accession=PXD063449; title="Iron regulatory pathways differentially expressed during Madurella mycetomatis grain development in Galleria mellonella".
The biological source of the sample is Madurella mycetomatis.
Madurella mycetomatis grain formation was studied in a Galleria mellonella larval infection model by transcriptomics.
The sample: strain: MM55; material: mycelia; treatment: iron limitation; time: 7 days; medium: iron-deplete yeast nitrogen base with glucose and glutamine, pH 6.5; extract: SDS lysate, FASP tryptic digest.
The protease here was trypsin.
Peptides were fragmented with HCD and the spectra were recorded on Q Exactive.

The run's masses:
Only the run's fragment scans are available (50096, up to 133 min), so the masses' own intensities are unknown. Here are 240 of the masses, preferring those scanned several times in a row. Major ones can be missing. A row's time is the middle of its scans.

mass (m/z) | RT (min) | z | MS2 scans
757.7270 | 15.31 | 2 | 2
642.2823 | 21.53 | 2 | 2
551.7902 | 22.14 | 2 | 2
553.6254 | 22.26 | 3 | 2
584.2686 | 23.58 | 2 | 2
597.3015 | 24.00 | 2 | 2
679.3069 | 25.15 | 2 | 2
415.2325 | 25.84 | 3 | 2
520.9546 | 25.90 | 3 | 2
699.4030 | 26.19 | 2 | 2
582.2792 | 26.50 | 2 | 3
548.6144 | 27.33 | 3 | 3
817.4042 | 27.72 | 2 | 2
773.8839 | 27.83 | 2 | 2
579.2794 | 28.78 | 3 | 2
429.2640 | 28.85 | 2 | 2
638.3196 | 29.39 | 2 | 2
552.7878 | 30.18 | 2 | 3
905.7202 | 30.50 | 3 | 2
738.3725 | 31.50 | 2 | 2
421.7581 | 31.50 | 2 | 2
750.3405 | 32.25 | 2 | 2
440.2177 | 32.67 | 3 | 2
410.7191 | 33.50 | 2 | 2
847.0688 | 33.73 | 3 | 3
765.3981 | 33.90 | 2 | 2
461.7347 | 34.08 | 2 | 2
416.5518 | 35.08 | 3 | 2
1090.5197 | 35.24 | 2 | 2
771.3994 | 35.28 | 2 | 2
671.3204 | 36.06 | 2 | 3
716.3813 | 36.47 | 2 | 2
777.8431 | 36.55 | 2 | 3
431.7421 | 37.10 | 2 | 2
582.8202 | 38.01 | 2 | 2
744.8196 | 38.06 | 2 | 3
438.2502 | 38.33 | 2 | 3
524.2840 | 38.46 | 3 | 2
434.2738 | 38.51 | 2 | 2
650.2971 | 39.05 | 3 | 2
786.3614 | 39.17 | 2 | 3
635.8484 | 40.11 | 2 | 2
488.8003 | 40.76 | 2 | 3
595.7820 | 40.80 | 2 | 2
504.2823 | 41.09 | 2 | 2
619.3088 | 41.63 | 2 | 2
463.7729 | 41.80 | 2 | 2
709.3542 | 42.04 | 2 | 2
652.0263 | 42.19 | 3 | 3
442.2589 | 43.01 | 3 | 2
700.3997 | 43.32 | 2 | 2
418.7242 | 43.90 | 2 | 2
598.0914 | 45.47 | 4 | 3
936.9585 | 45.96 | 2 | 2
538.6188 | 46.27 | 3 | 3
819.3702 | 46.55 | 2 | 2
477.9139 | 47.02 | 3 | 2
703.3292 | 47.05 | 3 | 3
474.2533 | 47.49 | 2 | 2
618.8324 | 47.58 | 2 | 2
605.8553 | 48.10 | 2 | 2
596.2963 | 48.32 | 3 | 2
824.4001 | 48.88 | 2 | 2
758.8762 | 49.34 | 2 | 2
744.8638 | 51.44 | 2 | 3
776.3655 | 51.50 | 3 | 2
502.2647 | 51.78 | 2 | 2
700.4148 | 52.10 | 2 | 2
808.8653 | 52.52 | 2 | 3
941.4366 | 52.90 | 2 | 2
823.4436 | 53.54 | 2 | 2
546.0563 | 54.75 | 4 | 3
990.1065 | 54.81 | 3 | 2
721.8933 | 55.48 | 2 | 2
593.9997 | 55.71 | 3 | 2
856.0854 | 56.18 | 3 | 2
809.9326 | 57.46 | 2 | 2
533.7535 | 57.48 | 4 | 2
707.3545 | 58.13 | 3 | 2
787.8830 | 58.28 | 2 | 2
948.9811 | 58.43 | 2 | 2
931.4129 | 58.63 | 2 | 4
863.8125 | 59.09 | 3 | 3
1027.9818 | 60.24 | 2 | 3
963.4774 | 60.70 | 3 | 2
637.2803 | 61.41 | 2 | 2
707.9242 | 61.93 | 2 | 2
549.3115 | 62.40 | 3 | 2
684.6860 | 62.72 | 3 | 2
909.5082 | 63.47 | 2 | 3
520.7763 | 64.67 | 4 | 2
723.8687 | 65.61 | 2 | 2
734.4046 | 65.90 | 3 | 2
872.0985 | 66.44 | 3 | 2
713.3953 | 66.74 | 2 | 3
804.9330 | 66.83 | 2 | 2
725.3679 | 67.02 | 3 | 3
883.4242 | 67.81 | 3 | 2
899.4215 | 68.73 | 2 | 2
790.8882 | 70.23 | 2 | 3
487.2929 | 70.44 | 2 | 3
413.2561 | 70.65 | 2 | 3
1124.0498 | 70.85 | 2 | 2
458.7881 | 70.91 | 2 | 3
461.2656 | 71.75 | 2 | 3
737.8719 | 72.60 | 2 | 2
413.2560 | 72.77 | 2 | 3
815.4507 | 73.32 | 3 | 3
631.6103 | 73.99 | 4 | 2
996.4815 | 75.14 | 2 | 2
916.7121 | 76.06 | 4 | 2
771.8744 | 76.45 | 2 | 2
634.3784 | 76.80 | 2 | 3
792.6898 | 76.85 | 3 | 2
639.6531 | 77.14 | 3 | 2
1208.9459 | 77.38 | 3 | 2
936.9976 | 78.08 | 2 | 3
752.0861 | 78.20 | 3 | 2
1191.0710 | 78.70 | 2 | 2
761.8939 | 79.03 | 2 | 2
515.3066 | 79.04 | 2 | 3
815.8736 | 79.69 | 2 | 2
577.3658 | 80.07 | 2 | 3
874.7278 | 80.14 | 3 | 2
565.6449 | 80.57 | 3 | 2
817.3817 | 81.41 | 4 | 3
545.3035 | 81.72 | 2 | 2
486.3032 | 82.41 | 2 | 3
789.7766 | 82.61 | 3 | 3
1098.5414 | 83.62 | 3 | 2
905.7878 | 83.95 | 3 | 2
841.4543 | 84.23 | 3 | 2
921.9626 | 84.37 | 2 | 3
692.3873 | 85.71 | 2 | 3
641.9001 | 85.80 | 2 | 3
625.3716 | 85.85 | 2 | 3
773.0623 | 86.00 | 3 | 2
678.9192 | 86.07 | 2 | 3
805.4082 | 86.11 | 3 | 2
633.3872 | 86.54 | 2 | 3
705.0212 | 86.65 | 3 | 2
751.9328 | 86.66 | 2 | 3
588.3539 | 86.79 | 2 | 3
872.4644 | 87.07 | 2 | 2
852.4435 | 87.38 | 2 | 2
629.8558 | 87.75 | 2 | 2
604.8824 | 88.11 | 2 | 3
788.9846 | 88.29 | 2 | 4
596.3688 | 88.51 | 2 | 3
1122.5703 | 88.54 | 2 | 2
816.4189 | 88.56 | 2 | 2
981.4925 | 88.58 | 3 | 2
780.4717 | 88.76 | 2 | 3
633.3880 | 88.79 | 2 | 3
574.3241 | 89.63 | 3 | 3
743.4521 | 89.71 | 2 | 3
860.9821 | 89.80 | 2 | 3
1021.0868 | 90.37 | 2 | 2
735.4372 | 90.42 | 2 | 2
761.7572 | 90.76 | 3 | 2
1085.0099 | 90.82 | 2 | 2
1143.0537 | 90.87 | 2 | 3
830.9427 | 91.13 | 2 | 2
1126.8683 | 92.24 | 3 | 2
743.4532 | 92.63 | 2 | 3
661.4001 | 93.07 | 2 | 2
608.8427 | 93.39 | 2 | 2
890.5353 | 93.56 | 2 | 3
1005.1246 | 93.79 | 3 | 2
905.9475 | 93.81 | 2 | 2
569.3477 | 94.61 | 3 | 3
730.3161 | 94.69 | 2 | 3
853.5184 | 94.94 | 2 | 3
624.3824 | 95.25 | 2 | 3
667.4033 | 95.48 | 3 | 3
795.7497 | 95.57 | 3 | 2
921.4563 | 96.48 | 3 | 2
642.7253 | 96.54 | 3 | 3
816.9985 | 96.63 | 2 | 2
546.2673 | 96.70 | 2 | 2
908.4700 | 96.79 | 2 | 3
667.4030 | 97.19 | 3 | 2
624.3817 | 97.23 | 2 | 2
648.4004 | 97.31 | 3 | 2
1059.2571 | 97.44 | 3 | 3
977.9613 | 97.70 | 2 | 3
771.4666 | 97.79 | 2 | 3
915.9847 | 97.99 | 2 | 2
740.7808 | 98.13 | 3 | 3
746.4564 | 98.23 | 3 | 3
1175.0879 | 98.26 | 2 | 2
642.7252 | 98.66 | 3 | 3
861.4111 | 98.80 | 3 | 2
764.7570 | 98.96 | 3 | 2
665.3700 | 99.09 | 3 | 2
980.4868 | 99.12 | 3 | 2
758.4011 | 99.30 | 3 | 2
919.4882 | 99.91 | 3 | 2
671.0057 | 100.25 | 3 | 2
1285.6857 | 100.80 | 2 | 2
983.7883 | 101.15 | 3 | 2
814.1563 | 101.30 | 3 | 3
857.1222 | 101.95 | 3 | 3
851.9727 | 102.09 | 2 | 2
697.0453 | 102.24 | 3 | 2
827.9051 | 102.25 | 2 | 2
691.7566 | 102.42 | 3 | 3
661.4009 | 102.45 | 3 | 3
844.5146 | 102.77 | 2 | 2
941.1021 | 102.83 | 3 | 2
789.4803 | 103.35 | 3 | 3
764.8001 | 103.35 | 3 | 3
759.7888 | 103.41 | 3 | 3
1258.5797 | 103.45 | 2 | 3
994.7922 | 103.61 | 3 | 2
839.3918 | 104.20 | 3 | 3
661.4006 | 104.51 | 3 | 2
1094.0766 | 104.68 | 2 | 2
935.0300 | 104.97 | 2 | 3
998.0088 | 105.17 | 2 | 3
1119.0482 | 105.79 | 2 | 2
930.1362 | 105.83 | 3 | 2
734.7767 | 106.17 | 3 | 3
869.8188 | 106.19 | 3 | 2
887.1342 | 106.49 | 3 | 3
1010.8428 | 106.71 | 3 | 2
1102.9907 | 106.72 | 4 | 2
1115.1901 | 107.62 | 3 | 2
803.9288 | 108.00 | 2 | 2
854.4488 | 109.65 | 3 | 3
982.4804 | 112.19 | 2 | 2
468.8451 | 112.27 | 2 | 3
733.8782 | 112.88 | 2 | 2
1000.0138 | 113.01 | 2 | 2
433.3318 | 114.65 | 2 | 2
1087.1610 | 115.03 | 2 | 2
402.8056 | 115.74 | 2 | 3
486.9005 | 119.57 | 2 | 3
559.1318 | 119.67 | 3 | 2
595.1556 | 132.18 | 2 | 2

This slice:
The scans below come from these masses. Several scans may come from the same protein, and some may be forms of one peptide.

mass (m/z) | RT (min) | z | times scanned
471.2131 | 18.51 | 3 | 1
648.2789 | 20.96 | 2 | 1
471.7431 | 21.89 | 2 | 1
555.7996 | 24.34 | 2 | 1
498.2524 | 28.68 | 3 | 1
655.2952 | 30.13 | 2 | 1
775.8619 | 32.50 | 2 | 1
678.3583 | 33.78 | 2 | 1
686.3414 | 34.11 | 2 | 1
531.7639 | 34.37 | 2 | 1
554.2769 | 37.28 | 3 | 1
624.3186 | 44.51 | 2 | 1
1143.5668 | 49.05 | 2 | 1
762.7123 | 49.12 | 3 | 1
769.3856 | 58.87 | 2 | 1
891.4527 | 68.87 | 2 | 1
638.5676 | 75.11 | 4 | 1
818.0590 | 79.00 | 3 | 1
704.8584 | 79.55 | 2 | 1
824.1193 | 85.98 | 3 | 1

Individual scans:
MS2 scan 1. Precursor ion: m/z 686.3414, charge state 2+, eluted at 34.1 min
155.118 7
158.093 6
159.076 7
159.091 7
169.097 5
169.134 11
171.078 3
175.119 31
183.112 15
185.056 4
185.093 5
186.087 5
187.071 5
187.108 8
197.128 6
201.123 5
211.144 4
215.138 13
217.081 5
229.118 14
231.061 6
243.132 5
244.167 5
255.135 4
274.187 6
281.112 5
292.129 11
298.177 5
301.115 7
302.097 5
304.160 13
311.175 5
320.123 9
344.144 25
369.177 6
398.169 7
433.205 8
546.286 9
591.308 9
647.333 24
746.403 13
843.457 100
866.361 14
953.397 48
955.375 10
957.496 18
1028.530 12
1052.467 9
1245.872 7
Proposed peptides:
#1 LDDANPVTLEER (prob. 99%)
From: Carnitine O-acetyltransferase, mitochondrial (MMYC01_200103, A0A150ASS9)
Fragment matches: 175.119 = y1, 304.160 = y2, 433.205 = y3, 546.286 = y4, 647.333 = y5, 746.403 = y6, 843.457 = y7, 957.496 = y8, 1028.530 = y9, 229.118 = b2, 344.144 = b3, 158.093 = y1-NH3, 201.123 = a2, 159.076 = int. DA-CO, 169.134 = int. PV-CO, 186.087 = int. AN, 187.071 = int. DA, 197.128 = int. PV, 215.138 = int. TL, 231.061 = int. DD, 243.132 = int. LE, 298.177 = int. PVT, 301.115 = int. DAN, 302.097 = int. DDA, 398.169 = int. DANP

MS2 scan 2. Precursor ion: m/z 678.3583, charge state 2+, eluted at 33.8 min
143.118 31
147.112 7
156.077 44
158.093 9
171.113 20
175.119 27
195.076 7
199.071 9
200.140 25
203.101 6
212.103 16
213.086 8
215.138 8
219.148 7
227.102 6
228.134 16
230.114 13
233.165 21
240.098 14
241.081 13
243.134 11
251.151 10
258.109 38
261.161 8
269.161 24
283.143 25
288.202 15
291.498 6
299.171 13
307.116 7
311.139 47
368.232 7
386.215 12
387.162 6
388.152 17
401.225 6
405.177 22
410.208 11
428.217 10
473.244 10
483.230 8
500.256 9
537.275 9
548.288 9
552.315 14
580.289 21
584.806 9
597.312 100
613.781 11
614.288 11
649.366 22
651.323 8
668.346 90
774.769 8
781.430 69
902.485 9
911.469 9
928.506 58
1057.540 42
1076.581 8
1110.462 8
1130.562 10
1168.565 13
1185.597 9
Proposed peptides:
#1 AVQEFIAPNGPGR (prob. 99%)
From: Carnitine O-acetyltransferase, mitochondrial (MMYC01_200103, A0A150ASS9)
Fragment matches: 175.119 = y1, 386.215 = y4, 500.256 = y5, 597.312 = y6, 668.346 = y7, 781.430 = y8, 928.506 = y9, 1057.540 = y10, 1185.597 = y11, 171.113 = b2, 299.171 = b3, 428.217 = b4, 158.093 = y1-NH3, 483.230 = y5-NH3, 580.289 = y6-NH3, 651.323 = y7-NH3, 911.469 = y9-NH3, 1168.565 = y11-NH3, 410.208 = b4-H2O, 143.118 = a2, 200.140 = int. VQ-CO, 212.103 = int. PN, 228.134 = int. VQ, 230.114 = int. QE-CO, 233.165 = int. FI-CO, 240.098 = int. QE-H2O, 258.109 = int. QE, 261.161 = int. FI, 405.177 = int. QEF

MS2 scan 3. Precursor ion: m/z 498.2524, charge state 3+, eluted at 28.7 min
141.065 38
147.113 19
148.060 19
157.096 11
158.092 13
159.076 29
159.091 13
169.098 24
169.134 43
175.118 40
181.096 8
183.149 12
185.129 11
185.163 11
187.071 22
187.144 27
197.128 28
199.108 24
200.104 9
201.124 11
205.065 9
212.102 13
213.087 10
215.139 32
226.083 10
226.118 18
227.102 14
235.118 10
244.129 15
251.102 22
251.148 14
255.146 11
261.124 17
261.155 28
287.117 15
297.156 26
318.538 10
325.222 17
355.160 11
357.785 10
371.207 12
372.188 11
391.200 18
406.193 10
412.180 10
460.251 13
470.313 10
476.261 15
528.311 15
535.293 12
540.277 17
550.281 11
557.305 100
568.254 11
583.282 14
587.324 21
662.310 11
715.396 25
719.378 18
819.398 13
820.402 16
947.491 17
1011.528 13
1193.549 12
Proposed peptides:
#1 ADYPVKFDPAQNK (prob. 99%)
From: Carnitine O-acetyltransferase, mitochondrial (MMYC01_200103, A0A150ASS9)
Fragment matches: 147.113 = y1, 261.155 = y2, 460.251 = y4, 557.305 = y5, 819.398 = y7, 947.491 = y8, 187.071 = b2, 244.129 = y2-NH3, 372.188 = y3-NH3, 540.277 = y5-NH3, 159.076 = a2, 297.156 = int. PAQ, 325.222 = int. PVK, 391.200 = int. KFD, 412.180 = int. DPAQ

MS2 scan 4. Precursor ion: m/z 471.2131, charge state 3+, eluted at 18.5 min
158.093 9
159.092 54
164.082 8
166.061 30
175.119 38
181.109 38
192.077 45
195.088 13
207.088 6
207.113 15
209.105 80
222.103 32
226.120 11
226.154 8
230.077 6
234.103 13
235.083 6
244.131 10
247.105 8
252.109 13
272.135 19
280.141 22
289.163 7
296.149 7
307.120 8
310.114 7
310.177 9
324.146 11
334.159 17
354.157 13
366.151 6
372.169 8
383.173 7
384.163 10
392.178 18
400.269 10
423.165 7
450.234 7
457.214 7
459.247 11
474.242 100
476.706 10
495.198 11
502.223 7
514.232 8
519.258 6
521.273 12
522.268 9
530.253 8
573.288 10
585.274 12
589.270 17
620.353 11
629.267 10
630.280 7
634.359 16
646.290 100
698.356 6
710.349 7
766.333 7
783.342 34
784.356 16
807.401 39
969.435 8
Proposed peptides:
#1 AHAYWHGDGQNR (prob. 99%)
From: Carnitine O-acetyltransferase, mitochondrial (MMYC01_200103, A0A150ASS9)
Fragment matches: 175.119 = y1, 289.163 = y2, 474.242 = y4, 589.270 = y5, 646.290 = y6, 783.342 = y7, 392.178 = y7++, 969.435 = y8, 209.105 = b2, 280.141 = b3, 222.103 = b4++, 766.333 = b6, 158.093 = y1-NH3, 272.135 = y2-NH3, 457.214 = y4-NH3, 629.267 = y6-NH3, 383.173 = y7-H2O++, 476.706 = y8-NH3++, 181.109 = a2, 195.088 = int. HG, 230.077 = int. GDG, 296.149 = int. WH-CO, 310.114 = int. HGD, 324.146 = int. WH, 372.169 = int. HAY, 159.092 = Imm-W
Likely interfering peptide: HNNQIPHNHFR [z=3] - 252.109 = b2, 366.151 = b3, 459.247 = y3, 573.288 = y4, 710.349 = y5, 807.401 = y6

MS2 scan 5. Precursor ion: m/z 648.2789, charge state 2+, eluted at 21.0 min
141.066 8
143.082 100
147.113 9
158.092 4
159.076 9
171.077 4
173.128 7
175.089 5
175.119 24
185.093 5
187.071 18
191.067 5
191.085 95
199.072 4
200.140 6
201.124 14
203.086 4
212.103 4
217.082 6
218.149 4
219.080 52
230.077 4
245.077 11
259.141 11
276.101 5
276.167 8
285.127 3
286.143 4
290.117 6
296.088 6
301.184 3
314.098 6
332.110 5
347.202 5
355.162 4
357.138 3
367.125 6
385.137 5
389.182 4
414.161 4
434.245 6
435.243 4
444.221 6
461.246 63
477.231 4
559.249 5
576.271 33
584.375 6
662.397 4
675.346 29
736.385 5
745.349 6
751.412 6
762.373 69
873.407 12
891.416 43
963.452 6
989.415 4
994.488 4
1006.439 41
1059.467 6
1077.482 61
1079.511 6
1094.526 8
Proposed peptides:
#1 SMADESVDNATR (prob. 99%)
From: Carnitine O-acetyltransferase, mitochondrial (MMYC01_200103, A0A150ASS9)
Fragment matches: 175.119 = y1, 276.167 = y2, 347.202 = y3, 461.246 = y4, 576.271 = y5, 675.346 = y6, 762.373 = y7, 891.416 = y8, 1006.439 = y9, 1077.482 = y10, 219.080 = b2, 290.117 = b3, 158.092 = y1-NH3, 259.141 = y2-NH3, 444.221 = y4-NH3, 559.249 = y5-NH3, 745.349 = y7-NH3, 873.407 = y8-H2O, 989.415 = y9-NH3, 1059.467 = y10-H2O, 191.085 = a2, 159.076 = int. AD-CO, 175.089 = int. MA-CO, 187.071 = int. AD, 199.072 = int. ES-H2O, 203.086 = int. MA, 217.082 = int. ES, 230.077 = int. DN, 245.077 = int. DE, 314.098 = int. DES-H2O, 332.110 = int. DES

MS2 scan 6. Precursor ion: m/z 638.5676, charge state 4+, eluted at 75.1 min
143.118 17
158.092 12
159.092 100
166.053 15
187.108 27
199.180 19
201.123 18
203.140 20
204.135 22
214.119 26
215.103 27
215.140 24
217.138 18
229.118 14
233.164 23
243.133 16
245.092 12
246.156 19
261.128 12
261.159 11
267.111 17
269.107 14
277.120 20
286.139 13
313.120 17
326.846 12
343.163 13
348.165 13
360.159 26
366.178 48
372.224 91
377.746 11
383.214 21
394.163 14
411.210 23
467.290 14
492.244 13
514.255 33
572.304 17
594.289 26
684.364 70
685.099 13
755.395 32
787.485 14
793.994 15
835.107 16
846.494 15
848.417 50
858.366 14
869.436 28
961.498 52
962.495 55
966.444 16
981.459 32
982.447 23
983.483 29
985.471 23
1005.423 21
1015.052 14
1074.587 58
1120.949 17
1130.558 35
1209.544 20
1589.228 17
Proposed peptides:
#1 VEHLDSWGGLDVIFNNAGIMHAR (prob. 99%)
From: 3-oxoacyl-[acyl-carrier-protein] reductase FabG (MMYC01_201303, A0A175WFI2)
Fragment matches: 246.156 = y2, 383.214 = y3, 514.255 = y4, 684.364 = y6, 755.395 = y7, 869.436 = y8, 983.483 = y9, 492.244 = y9++, 1130.558 = y10, 229.118 = b2, 366.178 = b3, 594.289 = b5, 981.459 = b9, 1209.544 = b11, 158.092 = y1-NH3, 966.444 = y9-NH3, 348.165 = b3-H2O, 201.123 = a2, 286.139 = int. GLD, 343.163 = int. GGLD, 159.092 = Imm-W

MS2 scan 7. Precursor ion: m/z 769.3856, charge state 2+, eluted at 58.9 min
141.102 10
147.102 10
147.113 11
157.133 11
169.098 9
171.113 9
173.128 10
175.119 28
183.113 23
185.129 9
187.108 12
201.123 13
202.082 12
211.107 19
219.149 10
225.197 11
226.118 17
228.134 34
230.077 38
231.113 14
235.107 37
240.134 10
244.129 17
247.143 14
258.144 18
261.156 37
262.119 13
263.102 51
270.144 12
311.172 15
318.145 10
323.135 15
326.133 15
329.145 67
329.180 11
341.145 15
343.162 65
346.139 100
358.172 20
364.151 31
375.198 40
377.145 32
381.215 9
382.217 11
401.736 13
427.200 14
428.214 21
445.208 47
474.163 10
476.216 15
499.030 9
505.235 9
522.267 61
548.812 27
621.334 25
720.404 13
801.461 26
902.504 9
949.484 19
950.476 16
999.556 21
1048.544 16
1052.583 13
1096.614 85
Proposed peptides:
#1 LNDFVNDVVFNNK (prob. 99%)
From: Carnitine O-acetyltransferase, mitochondrial (MMYC01_200103, A0A150ASS9)
Fragment matches: 147.113 = y1, 261.156 = y2, 375.198 = y3, 522.267 = y4, 621.334 = y5, 720.404 = y6, 1048.544 = y9, 228.134 = b2, 343.162 = b3, 244.129 = y2-NH3, 358.172 = y3-NH3, 505.235 = y4-NH3, 211.107 = b2-NH3, 326.133 = b3-NH3, 329.145 = int. VND, 377.145 = int. NDF, 428.214 = int. VNDV, 476.216 = int. NDFV

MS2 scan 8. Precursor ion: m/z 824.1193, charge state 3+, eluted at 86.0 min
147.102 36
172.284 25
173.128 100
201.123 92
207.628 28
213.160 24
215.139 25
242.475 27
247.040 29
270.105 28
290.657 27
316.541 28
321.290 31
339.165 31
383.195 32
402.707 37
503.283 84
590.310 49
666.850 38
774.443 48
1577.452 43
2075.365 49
Proposed peptides:
#1 TVLTLPDGSLMLSPATVALSPTTGK (prob. 60%)
From: Allantoinase (MMYC01_206170, A0A175VXS7), if the peptide is right
Fragment matches: 503.283 = y5, 590.310 = y6, 774.443 = y8, 201.123 = b2, 173.128 = a2, 213.160 = int. VL, 215.139 = int. LT, 383.195 = int. LPDG

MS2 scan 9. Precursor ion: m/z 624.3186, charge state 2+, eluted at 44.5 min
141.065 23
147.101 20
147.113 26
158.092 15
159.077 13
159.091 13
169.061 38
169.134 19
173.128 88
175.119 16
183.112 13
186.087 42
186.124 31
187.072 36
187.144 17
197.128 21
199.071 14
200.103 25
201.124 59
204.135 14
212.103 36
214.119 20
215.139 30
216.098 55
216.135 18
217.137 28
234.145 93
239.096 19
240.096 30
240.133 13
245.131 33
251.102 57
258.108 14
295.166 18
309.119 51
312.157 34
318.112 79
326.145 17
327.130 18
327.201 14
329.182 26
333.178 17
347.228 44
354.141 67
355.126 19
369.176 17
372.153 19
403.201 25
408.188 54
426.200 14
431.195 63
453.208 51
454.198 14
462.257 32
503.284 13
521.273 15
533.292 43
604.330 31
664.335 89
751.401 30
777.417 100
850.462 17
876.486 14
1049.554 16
Proposed peptides:
#1 EGANVLMADISK (prob. 99%)
From: 3-oxoacyl-[acyl-carrier-protein] reductase FabG (MMYC01_201303, A0A175WFI2)
Fragment matches: 147.113 = y1, 234.145 = y2, 347.228 = y3, 462.257 = y4, 533.292 = y5, 664.335 = y6, 777.417 = y7, 876.486 = y8, 187.072 = b2, 258.108 = b3, 372.153 = b4, 216.135 = y2-H2O, 169.061 = b2-H2O, 240.096 = b3-H2O, 354.141 = b4-H2O, 355.126 = b4-NH3, 453.208 = b5-H2O, 454.198 = b5-NH3, 159.077 = a2, 318.112 = int. MAD, 327.201 = int. NVL, 431.195 = int. LMAD

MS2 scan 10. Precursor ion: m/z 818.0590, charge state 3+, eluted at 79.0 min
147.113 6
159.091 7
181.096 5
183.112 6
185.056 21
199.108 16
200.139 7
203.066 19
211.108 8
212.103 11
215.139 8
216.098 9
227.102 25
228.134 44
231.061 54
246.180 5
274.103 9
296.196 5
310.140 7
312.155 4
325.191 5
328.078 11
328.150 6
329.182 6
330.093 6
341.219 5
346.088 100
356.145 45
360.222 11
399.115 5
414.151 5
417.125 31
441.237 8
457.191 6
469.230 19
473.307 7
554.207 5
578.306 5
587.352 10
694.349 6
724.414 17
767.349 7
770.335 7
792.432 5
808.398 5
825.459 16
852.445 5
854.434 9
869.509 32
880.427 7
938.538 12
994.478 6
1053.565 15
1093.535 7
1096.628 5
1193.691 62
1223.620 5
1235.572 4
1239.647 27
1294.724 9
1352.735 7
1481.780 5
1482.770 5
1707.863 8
Proposed peptides:
#1 DDDALNTPEEIWDLTHNINVK (prob. 99%)
From: 3-oxoacyl-[acyl-carrier-protein] reductase FabG (MMYC01_201303, A0A175WFI2)
Fragment matches: 147.113 = y1, 246.180 = y2, 360.222 = y3, 473.307 = y4, 587.352 = y5, 724.414 = y6, 825.459 = y7, 938.538 = y8, 1053.565 = y9, 1239.647 = y10, 1352.735 = y11, 1481.780 = y12, 1707.863 = y14, 854.434 = y14++, 231.061 = b2, 346.088 = b3, 417.125 = b4, 328.078 = b3-H2O, 399.115 = b4-H2O, 203.066 = a2, 181.096 = int. TP-H2O, 199.108 = int. TP, 200.139 = int. LN-CO, 215.139 = int. LT, 216.098 = int. NT, 227.102 = int. PE, 228.134 = int. LN, 310.140 = int. TPE-H2O, 328.150 = int. TPE, 329.182 = int. LNT, 356.145 = int. PEE, 457.191 = int. TPEE, 469.230 = int. PEEI, 770.335 = int. PEEIWD, 159.091 = Imm-W, 1482.770 = y12 isotope

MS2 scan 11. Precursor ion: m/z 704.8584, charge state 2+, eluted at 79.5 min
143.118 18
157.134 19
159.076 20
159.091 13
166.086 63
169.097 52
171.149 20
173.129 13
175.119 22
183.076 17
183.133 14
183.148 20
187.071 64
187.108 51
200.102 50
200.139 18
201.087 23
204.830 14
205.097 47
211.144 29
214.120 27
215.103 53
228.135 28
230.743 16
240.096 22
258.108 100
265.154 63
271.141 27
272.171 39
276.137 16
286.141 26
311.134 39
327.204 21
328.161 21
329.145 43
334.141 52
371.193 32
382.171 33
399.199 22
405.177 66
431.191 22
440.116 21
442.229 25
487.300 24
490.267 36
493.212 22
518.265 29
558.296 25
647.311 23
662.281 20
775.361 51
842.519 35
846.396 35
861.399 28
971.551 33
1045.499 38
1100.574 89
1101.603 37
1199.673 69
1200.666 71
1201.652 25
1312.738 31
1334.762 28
Proposed peptides:
#1 FGEAIEQAQAVVF (prob. 99%)
From: 3-oxoacyl-[acyl-carrier-protein] reductase FabG (MMYC01_201303, A0A175WFI2)
Fragment matches: 166.086 = y1, 265.154 = y2, 205.097 = b2, 334.141 = b3, 405.177 = b4, 518.265 = b5, 647.311 = b6, 775.361 = b7, 846.396 = b8, 1045.499 = b10, 490.267 = a5, 240.096 = int. GEA-H2O, 258.108 = int. GEA, 271.141 = int. AQA, 311.134 = int. EQA-H2O, 328.161 = int. QAQ, 329.145 = int. EQA, 371.193 = int. IEQ, 399.199 = int. QAQA, 442.229 = int. AIEQ

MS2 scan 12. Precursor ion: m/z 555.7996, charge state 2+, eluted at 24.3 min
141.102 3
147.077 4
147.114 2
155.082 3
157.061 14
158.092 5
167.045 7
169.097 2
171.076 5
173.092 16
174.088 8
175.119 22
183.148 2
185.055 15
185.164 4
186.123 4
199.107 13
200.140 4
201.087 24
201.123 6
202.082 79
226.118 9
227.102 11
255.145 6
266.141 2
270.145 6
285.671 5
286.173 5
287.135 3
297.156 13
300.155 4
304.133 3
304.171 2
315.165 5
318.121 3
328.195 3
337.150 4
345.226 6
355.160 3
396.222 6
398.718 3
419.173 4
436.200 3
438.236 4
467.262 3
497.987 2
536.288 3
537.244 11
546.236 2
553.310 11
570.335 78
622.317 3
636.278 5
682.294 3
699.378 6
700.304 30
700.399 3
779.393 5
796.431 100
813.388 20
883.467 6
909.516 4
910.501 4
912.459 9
Proposed peptides:
#1 SNLPEPQAVR (prob. 99%)
From: Carnitine O-acetyltransferase, mitochondrial (MMYC01_200103, A0A150ASS9)
Fragment matches: 175.119 = y1, 345.226 = y3, 570.335 = y5, 285.671 = y5++, 699.378 = y6, 796.431 = y7, 398.718 = y7++, 909.516 = y8, 202.082 = b2, 315.165 = b3, 158.092 = y1-NH3, 328.195 = y3-NH3, 553.310 = y5-NH3, 185.055 = b2-NH3, 297.156 = b3-H2O, 174.088 = a2, 199.107 = int. PE-CO, 226.118 = int. PQ, 227.102 = int. PE, 337.150 = int. EPQ-H2O, 355.160 = int. EPQ, 396.222 = int. PQAV, 622.317 = int. PEPQAV

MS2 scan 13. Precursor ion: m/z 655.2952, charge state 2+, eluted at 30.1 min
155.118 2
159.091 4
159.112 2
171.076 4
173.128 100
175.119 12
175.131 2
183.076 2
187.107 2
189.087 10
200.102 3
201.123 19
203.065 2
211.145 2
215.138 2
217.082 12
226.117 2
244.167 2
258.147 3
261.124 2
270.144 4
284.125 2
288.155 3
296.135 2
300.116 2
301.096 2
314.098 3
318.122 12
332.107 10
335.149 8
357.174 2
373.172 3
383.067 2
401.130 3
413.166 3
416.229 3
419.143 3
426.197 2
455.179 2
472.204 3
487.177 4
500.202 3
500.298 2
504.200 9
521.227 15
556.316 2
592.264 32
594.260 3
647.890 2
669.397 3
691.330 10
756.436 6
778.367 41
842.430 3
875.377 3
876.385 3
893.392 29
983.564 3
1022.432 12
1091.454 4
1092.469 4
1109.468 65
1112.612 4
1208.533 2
Proposed peptides:
#1 TVSEDSVAWC[Carbamidomethyl]R (prob. 99%)
From: Carnitine O-acetyltransferase, mitochondrial (MMYC01_200103, A0A150ASS9)
Fragment matches: 175.119 = y1, 335.149 = y2, 521.227 = y3, 592.264 = y4, 691.330 = y5, 778.367 = y6, 893.392 = y7, 1022.432 = y8, 1109.468 = y9, 1208.533 = y10, 201.123 = b2, 288.155 = b3, 318.122 = y2-NH3, 504.200 = y3-NH3, 875.377 = y7-H2O, 1091.454 = y9-H2O, 270.144 = b3-H2O, 173.128 = a2, 159.112 = int. VS-CO, 187.107 = int. VS, 189.087 = int. SE-CO, 203.065 = int. DS, 217.082 = int. SE, 258.147 = int. SVA, 314.098 = int. SED-H2O, 332.107 = int. SED, 373.172 = int. DSVA, 419.143 = int. SEDS, 159.091 = Imm-W, 876.385 = y7-H2O isotope

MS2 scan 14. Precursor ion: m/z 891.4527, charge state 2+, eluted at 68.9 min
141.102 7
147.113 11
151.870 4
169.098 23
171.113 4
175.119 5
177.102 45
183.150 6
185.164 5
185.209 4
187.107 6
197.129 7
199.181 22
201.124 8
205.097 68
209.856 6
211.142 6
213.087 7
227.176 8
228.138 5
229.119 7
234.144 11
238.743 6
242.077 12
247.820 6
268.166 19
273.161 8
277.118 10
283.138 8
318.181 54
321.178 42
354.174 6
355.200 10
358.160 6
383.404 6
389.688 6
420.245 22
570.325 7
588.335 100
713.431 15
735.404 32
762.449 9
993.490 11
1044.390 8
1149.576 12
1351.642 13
Proposed peptides:
#1 GFLIDSGVEEFPAVSSK (prob. 99%)
From: Allantoinase (MMYC01_206170, A0A175VXS7)
Fragment matches: 147.113 = y1, 234.144 = y2, 321.178 = y3, 420.245 = y4, 588.335 = y6, 735.404 = y7, 993.490 = y9, 1149.576 = y11, 1351.642 = y13, 205.097 = b2, 318.181 = b3, 570.325 = y6-H2O, 177.102 = a2, 141.102 = int. PA-CO, 169.098 = int. PA, 171.113 = int. AV, 187.107 = int. VS, 199.181 = int. LI-CO, 201.124 = int. ID-CO, 227.176 = int. LI, 229.119 = int. ID, 268.166 = int. PAV, 277.118 = int. EF, 355.200 = int. PAVS, 358.160 = int. VEE

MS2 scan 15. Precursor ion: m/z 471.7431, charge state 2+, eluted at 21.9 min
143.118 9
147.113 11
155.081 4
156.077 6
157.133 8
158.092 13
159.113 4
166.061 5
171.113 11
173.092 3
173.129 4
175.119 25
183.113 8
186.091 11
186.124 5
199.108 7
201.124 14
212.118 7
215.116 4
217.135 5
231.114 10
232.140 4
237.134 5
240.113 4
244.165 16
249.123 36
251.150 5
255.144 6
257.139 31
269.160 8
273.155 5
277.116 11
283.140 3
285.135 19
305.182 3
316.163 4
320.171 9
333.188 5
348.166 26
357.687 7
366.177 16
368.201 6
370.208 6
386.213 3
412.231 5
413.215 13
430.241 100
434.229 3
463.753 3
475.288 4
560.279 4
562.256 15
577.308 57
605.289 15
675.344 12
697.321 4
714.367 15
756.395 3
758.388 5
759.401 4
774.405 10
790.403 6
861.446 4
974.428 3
Proposed peptides:
#1 EVHFPTGR (prob. 99%)
From: 3-oxoacyl-[acyl-carrier-protein] reductase FabG (MMYC01_201303, A0A175WFI2)
Fragment matches: 175.119 = y1, 232.140 = y2, 333.188 = y3, 430.241 = y4, 577.308 = y5, 714.367 = y6, 357.687 = y6++, 366.177 = b3, 158.092 = y1-NH3, 215.116 = y2-NH3, 316.163 = y3-NH3, 412.231 = y4-H2O, 413.215 = y4-NH3, 560.279 = y5-NH3, 348.166 = b3-H2O, 201.124 = a2, 171.113 = int. PT-CO, 199.108 = int. PT, 237.134 = int. VH, 257.139 = int. HF-CO, 285.135 = int. HF
Likely interfering peptide: FEFEAGKGNEGTK [z=3] - 147.113 = y1, 277.116 = b2, 305.182 = y3, 605.289 = y6, 790.403 = y8, 861.446 = y9

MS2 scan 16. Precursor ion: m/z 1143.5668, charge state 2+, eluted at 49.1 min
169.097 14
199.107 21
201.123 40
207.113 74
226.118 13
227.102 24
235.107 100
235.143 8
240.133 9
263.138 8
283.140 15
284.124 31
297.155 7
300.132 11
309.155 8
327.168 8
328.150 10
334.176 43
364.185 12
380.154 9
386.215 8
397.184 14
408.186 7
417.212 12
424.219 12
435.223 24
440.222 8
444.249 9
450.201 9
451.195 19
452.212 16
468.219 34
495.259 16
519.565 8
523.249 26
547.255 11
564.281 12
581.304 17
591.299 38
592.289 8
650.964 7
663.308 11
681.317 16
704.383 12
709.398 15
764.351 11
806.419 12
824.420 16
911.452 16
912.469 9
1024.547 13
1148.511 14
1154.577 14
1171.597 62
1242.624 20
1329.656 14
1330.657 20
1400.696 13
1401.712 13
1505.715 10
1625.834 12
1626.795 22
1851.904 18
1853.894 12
Proposed peptides:
#1 AYVTPEGPAASAPANNALKDSLE (prob. 99%)
From: 3-oxoacyl-[acyl-carrier-protein] reductase FabG (MMYC01_201303, A0A175WFI2)
Fragment matches: 591.299 = y5, 704.383 = y6, 1171.597 = y11, 1242.624 = y12, 1329.656 = y13, 1400.696 = y14, 1625.834 = y17, 1851.904 = y19, 235.107 = b2, 334.176 = b3, 435.223 = b4, 912.469 = b19++, 1154.577 = y11-NH3, 417.212 = b4-H2O, 207.113 = a2, 169.097 = int. PA, 199.107 = int. TP, 201.123 = int. VT, 226.118 = int. GPA, 227.102 = int. PE, 235.143 = int. YV-CO, 240.133 = int. PAA, 263.138 = int. YV, 283.140 = int. PAN, 284.124 = int. PEG, 297.155 = int. GPAA, 300.132 = int. ANN, 327.168 = int. PAAS, 328.150 = int. TPE, 364.185 = int. YVT, 397.184 = int. PANN, 452.212 = int. PEGPA, 468.219 = int. PANNA, 495.259 = int. PAASAP, 523.249 = int. PEGPAA, 581.304 = int. PANNAL, 1330.657 = y13 isotope, 1401.712 = y14 isotope

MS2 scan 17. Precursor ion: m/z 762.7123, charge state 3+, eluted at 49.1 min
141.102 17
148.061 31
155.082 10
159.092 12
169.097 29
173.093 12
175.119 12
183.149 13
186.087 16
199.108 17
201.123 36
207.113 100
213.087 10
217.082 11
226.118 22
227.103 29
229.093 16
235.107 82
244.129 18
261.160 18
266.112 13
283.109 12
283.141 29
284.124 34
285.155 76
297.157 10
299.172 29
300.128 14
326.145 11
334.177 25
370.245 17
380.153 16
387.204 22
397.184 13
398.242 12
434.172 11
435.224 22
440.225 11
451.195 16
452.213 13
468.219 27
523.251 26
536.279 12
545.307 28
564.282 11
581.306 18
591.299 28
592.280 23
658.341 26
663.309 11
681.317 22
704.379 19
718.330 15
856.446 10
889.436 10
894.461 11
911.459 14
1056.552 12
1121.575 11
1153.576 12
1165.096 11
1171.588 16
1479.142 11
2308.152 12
Same neutral mass as scan 16, at another charge and at about the same time. The peaks in common include that scan's b2, b3, b4, y5, y6 and y11.
Proposed peptides:
#1 AYVTPEGPAASAPANNALKDSLE (prob. 90%)
From: 3-oxoacyl-[acyl-carrier-protein] reductase FabG (MMYC01_201303, A0A175WFI2)
Fragment matches: 148.061 = y1, 591.299 = y5, 704.379 = y6, 1171.588 = y11, 235.107 = b2, 334.177 = b3, 435.224 = b4, 1153.576 = y11-H2O, 207.113 = a2, 226.118 = int. GPA, 266.112 = int. PEG-H2O, 283.141 = int. PAN, 284.124 = int. PEG, 297.157 = int. GPAA, 299.172 = int. NAL, 300.128 = int. ANN, 397.184 = int. PANN, 452.213 = int. PEGPA, 468.219 = int. PANNA, 523.251 = int. PEGPAA, 581.306 = int. PANNAL

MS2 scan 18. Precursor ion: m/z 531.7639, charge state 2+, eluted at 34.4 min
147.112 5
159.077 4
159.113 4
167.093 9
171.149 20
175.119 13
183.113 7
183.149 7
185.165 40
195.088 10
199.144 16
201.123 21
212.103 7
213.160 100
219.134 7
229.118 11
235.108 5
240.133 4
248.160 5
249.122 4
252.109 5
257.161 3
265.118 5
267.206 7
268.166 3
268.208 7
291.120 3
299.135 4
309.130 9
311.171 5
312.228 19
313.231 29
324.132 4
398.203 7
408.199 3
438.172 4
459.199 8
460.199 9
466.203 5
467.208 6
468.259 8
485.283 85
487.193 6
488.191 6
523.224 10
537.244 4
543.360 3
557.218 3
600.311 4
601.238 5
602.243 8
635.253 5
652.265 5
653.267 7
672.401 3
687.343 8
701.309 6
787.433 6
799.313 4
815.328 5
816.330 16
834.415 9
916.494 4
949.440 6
Proposed peptides:
#1 LDFSDPNVR (prob. 99%)
From: Carnitine O-acetyltransferase, mitochondrial (MMYC01_200103, A0A150ASS9)
Fragment matches: 175.119 = y1, 485.283 = y4, 600.311 = y5, 687.343 = y6, 834.415 = y7, 949.440 = y8, 229.118 = b2, 257.161 = y2-NH3, 468.259 = y4-NH3, 201.123 = a2, 311.171 = int. PNV

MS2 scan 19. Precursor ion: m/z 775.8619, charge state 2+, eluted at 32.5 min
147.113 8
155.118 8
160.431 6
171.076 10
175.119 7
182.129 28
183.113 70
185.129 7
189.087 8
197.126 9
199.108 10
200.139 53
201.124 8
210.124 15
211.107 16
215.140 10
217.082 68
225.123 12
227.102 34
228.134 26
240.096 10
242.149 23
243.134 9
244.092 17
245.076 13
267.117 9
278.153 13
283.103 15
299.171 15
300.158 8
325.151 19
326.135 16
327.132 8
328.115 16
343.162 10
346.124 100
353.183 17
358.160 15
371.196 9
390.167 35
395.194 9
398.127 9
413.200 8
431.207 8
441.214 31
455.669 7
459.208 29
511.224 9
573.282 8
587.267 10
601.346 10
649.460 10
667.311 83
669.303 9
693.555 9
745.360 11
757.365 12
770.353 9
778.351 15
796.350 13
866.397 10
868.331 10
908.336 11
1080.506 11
Proposed peptides:
#1 QVDQGNLEPEYMK (prob. 99%)
From: Carnitine O-acetyltransferase, mitochondrial (MMYC01_200103, A0A150ASS9)
Fragment matches: 147.113 = y1, 278.153 = y2, 441.214 = y3, 667.311 = y5, 796.350 = y6, 1080.506 = y9, 228.134 = b2, 343.162 = b3, 778.351 = y6-H2O, 390.167 = y6-NH3++, 210.124 = b2-H2O, 211.107 = b2-NH3, 325.151 = b3-H2O, 326.135 = b3-NH3, 866.397 = b8-H2O, 200.139 = a2

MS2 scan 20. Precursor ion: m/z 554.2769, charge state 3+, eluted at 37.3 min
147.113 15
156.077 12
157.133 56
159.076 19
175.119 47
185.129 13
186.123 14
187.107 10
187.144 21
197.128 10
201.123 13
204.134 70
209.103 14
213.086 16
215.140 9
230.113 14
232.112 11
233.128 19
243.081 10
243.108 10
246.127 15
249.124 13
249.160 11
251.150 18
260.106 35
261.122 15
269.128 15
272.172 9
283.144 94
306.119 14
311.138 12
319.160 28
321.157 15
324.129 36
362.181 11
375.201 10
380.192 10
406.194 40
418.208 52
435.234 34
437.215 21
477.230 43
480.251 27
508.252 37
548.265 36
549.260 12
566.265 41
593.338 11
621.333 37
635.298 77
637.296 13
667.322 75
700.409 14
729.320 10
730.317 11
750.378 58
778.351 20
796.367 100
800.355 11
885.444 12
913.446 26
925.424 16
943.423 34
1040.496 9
Proposed peptides:
#1 AIDAHLEYISAASDGK (prob. 98%)
From: Carnitine O-acetyltransferase, mitochondrial (MMYC01_200103, A0A150ASS9)
Fragment matches: 147.113 = y1, 204.134 = y2, 319.160 = y3, 406.194 = y4, 477.230 = y5, 548.265 = y6, 635.298 = y7, 1040.496 = y10, 185.129 = b2, 508.252 = b5, 621.333 = b6, 750.378 = b7, 913.446 = b8, 186.123 = y2-H2O, 187.107 = y2-NH3, 230.113 = y5-H2O++, 157.133 = a2, 593.338 = a6, 885.444 = a8, 324.129 = int. DAH, 362.181 = int. HLE-H2O, 380.192 = int. HLE, 437.215 = int. IDAH

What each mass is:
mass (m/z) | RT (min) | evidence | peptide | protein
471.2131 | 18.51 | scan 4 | AHAYWHGDGQNR | Carnitine O-acetyltransferase, mitochondrial (A0A150ASS9)
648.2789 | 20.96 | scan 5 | SMADESVDNATR | Carnitine O-acetyltransferase, mitochondrial (A0A150ASS9)
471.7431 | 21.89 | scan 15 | EVHFPTGR | 3-oxoacyl-[acyl-carrier-protein] reductase FabG (A0A175WFI2)
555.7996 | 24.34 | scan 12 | SNLPEPQAVR | Carnitine O-acetyltransferase, mitochondrial (A0A150ASS9)
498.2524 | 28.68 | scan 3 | ADYPVKFDPAQNK | Carnitine O-acetyltransferase, mitochondrial (A0A150ASS9)
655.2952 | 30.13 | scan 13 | TVSEDSVAWC[Carbamidomethyl]R | Carnitine O-acetyltransferase, mitochondrial (A0A150ASS9)
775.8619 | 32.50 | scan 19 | QVDQGNLEPEYMK | Carnitine O-acetyltransferase, mitochondrial (A0A150ASS9)
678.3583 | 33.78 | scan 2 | AVQEFIAPNGPGR | Carnitine O-acetyltransferase, mitochondrial (A0A150ASS9)
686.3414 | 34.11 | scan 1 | LDDANPVTLEER | Carnitine O-acetyltransferase, mitochondrial (A0A150ASS9)
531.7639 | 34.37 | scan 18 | LDFSDPNVR | Carnitine O-acetyltransferase, mitochondrial (A0A150ASS9)
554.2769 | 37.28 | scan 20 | AIDAHLEYISAASDGK | Carnitine O-acetyltransferase, mitochondrial (A0A150ASS9)
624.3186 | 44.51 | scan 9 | EGANVLMADISK | 3-oxoacyl-[acyl-carrier-protein] reductase FabG (A0A175WFI2)
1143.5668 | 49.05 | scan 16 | AYVTPEGPAASAPANNALKDSLE | 3-oxoacyl-[acyl-carrier-protein] reductase FabG (A0A175WFI2)
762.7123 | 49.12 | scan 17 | AYVTPEGPAASAPANNALKDSLE | 3-oxoacyl-[acyl-carrier-protein] reductase FabG (A0A175WFI2)
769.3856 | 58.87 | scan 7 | LNDFVNDVVFNNK | Carnitine O-acetyltransferase, mitochondrial (A0A150ASS9)
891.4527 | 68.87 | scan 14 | GFLIDSGVEEFPAVSSK | Allantoinase (A0A175VXS7)
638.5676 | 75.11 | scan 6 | VEHLDSWGGLDVIFNNAGIMHAR | 3-oxoacyl-[acyl-carrier-protein] reductase FabG (A0A175WFI2)
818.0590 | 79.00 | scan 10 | DDDALNTPEEIWDLTHNINVK | 3-oxoacyl-[acyl-carrier-protein] reductase FabG (A0A175WFI2)
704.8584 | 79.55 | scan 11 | FGEAIEQAQAVVF | 3-oxoacyl-[acyl-carrier-protein] reductase FabG (A0A175WFI2)
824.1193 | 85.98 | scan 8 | TVLTLPDGSLMLSPATVALSPTTGK (uncertain) | Allantoinase (A0A175VXS7), if the peptide is right

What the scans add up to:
- Scans 1, 2, 3, 4, 5, 7, 12, 13, 18, 19 and 20: 11 peptides of Carnitine O-acetyltransferase, mitochondrial (MMYC01_200103, A0A150ASS9). These scans cover residues 66-78, 149-161, 184-196, 282-305, 338-369, 457-479 and 486-501 of its 635 residues.
- Scans 6, 9, 10, 11, 15, 16 and 17: 6 peptides of 3-oxoacyl-[acyl-carrier-protein] reductase FabG (MMYC01_201303, A0A175WFI2). These scans cover residues 34-45, 82-125, 220-240 and 263-285 of its 285 residues.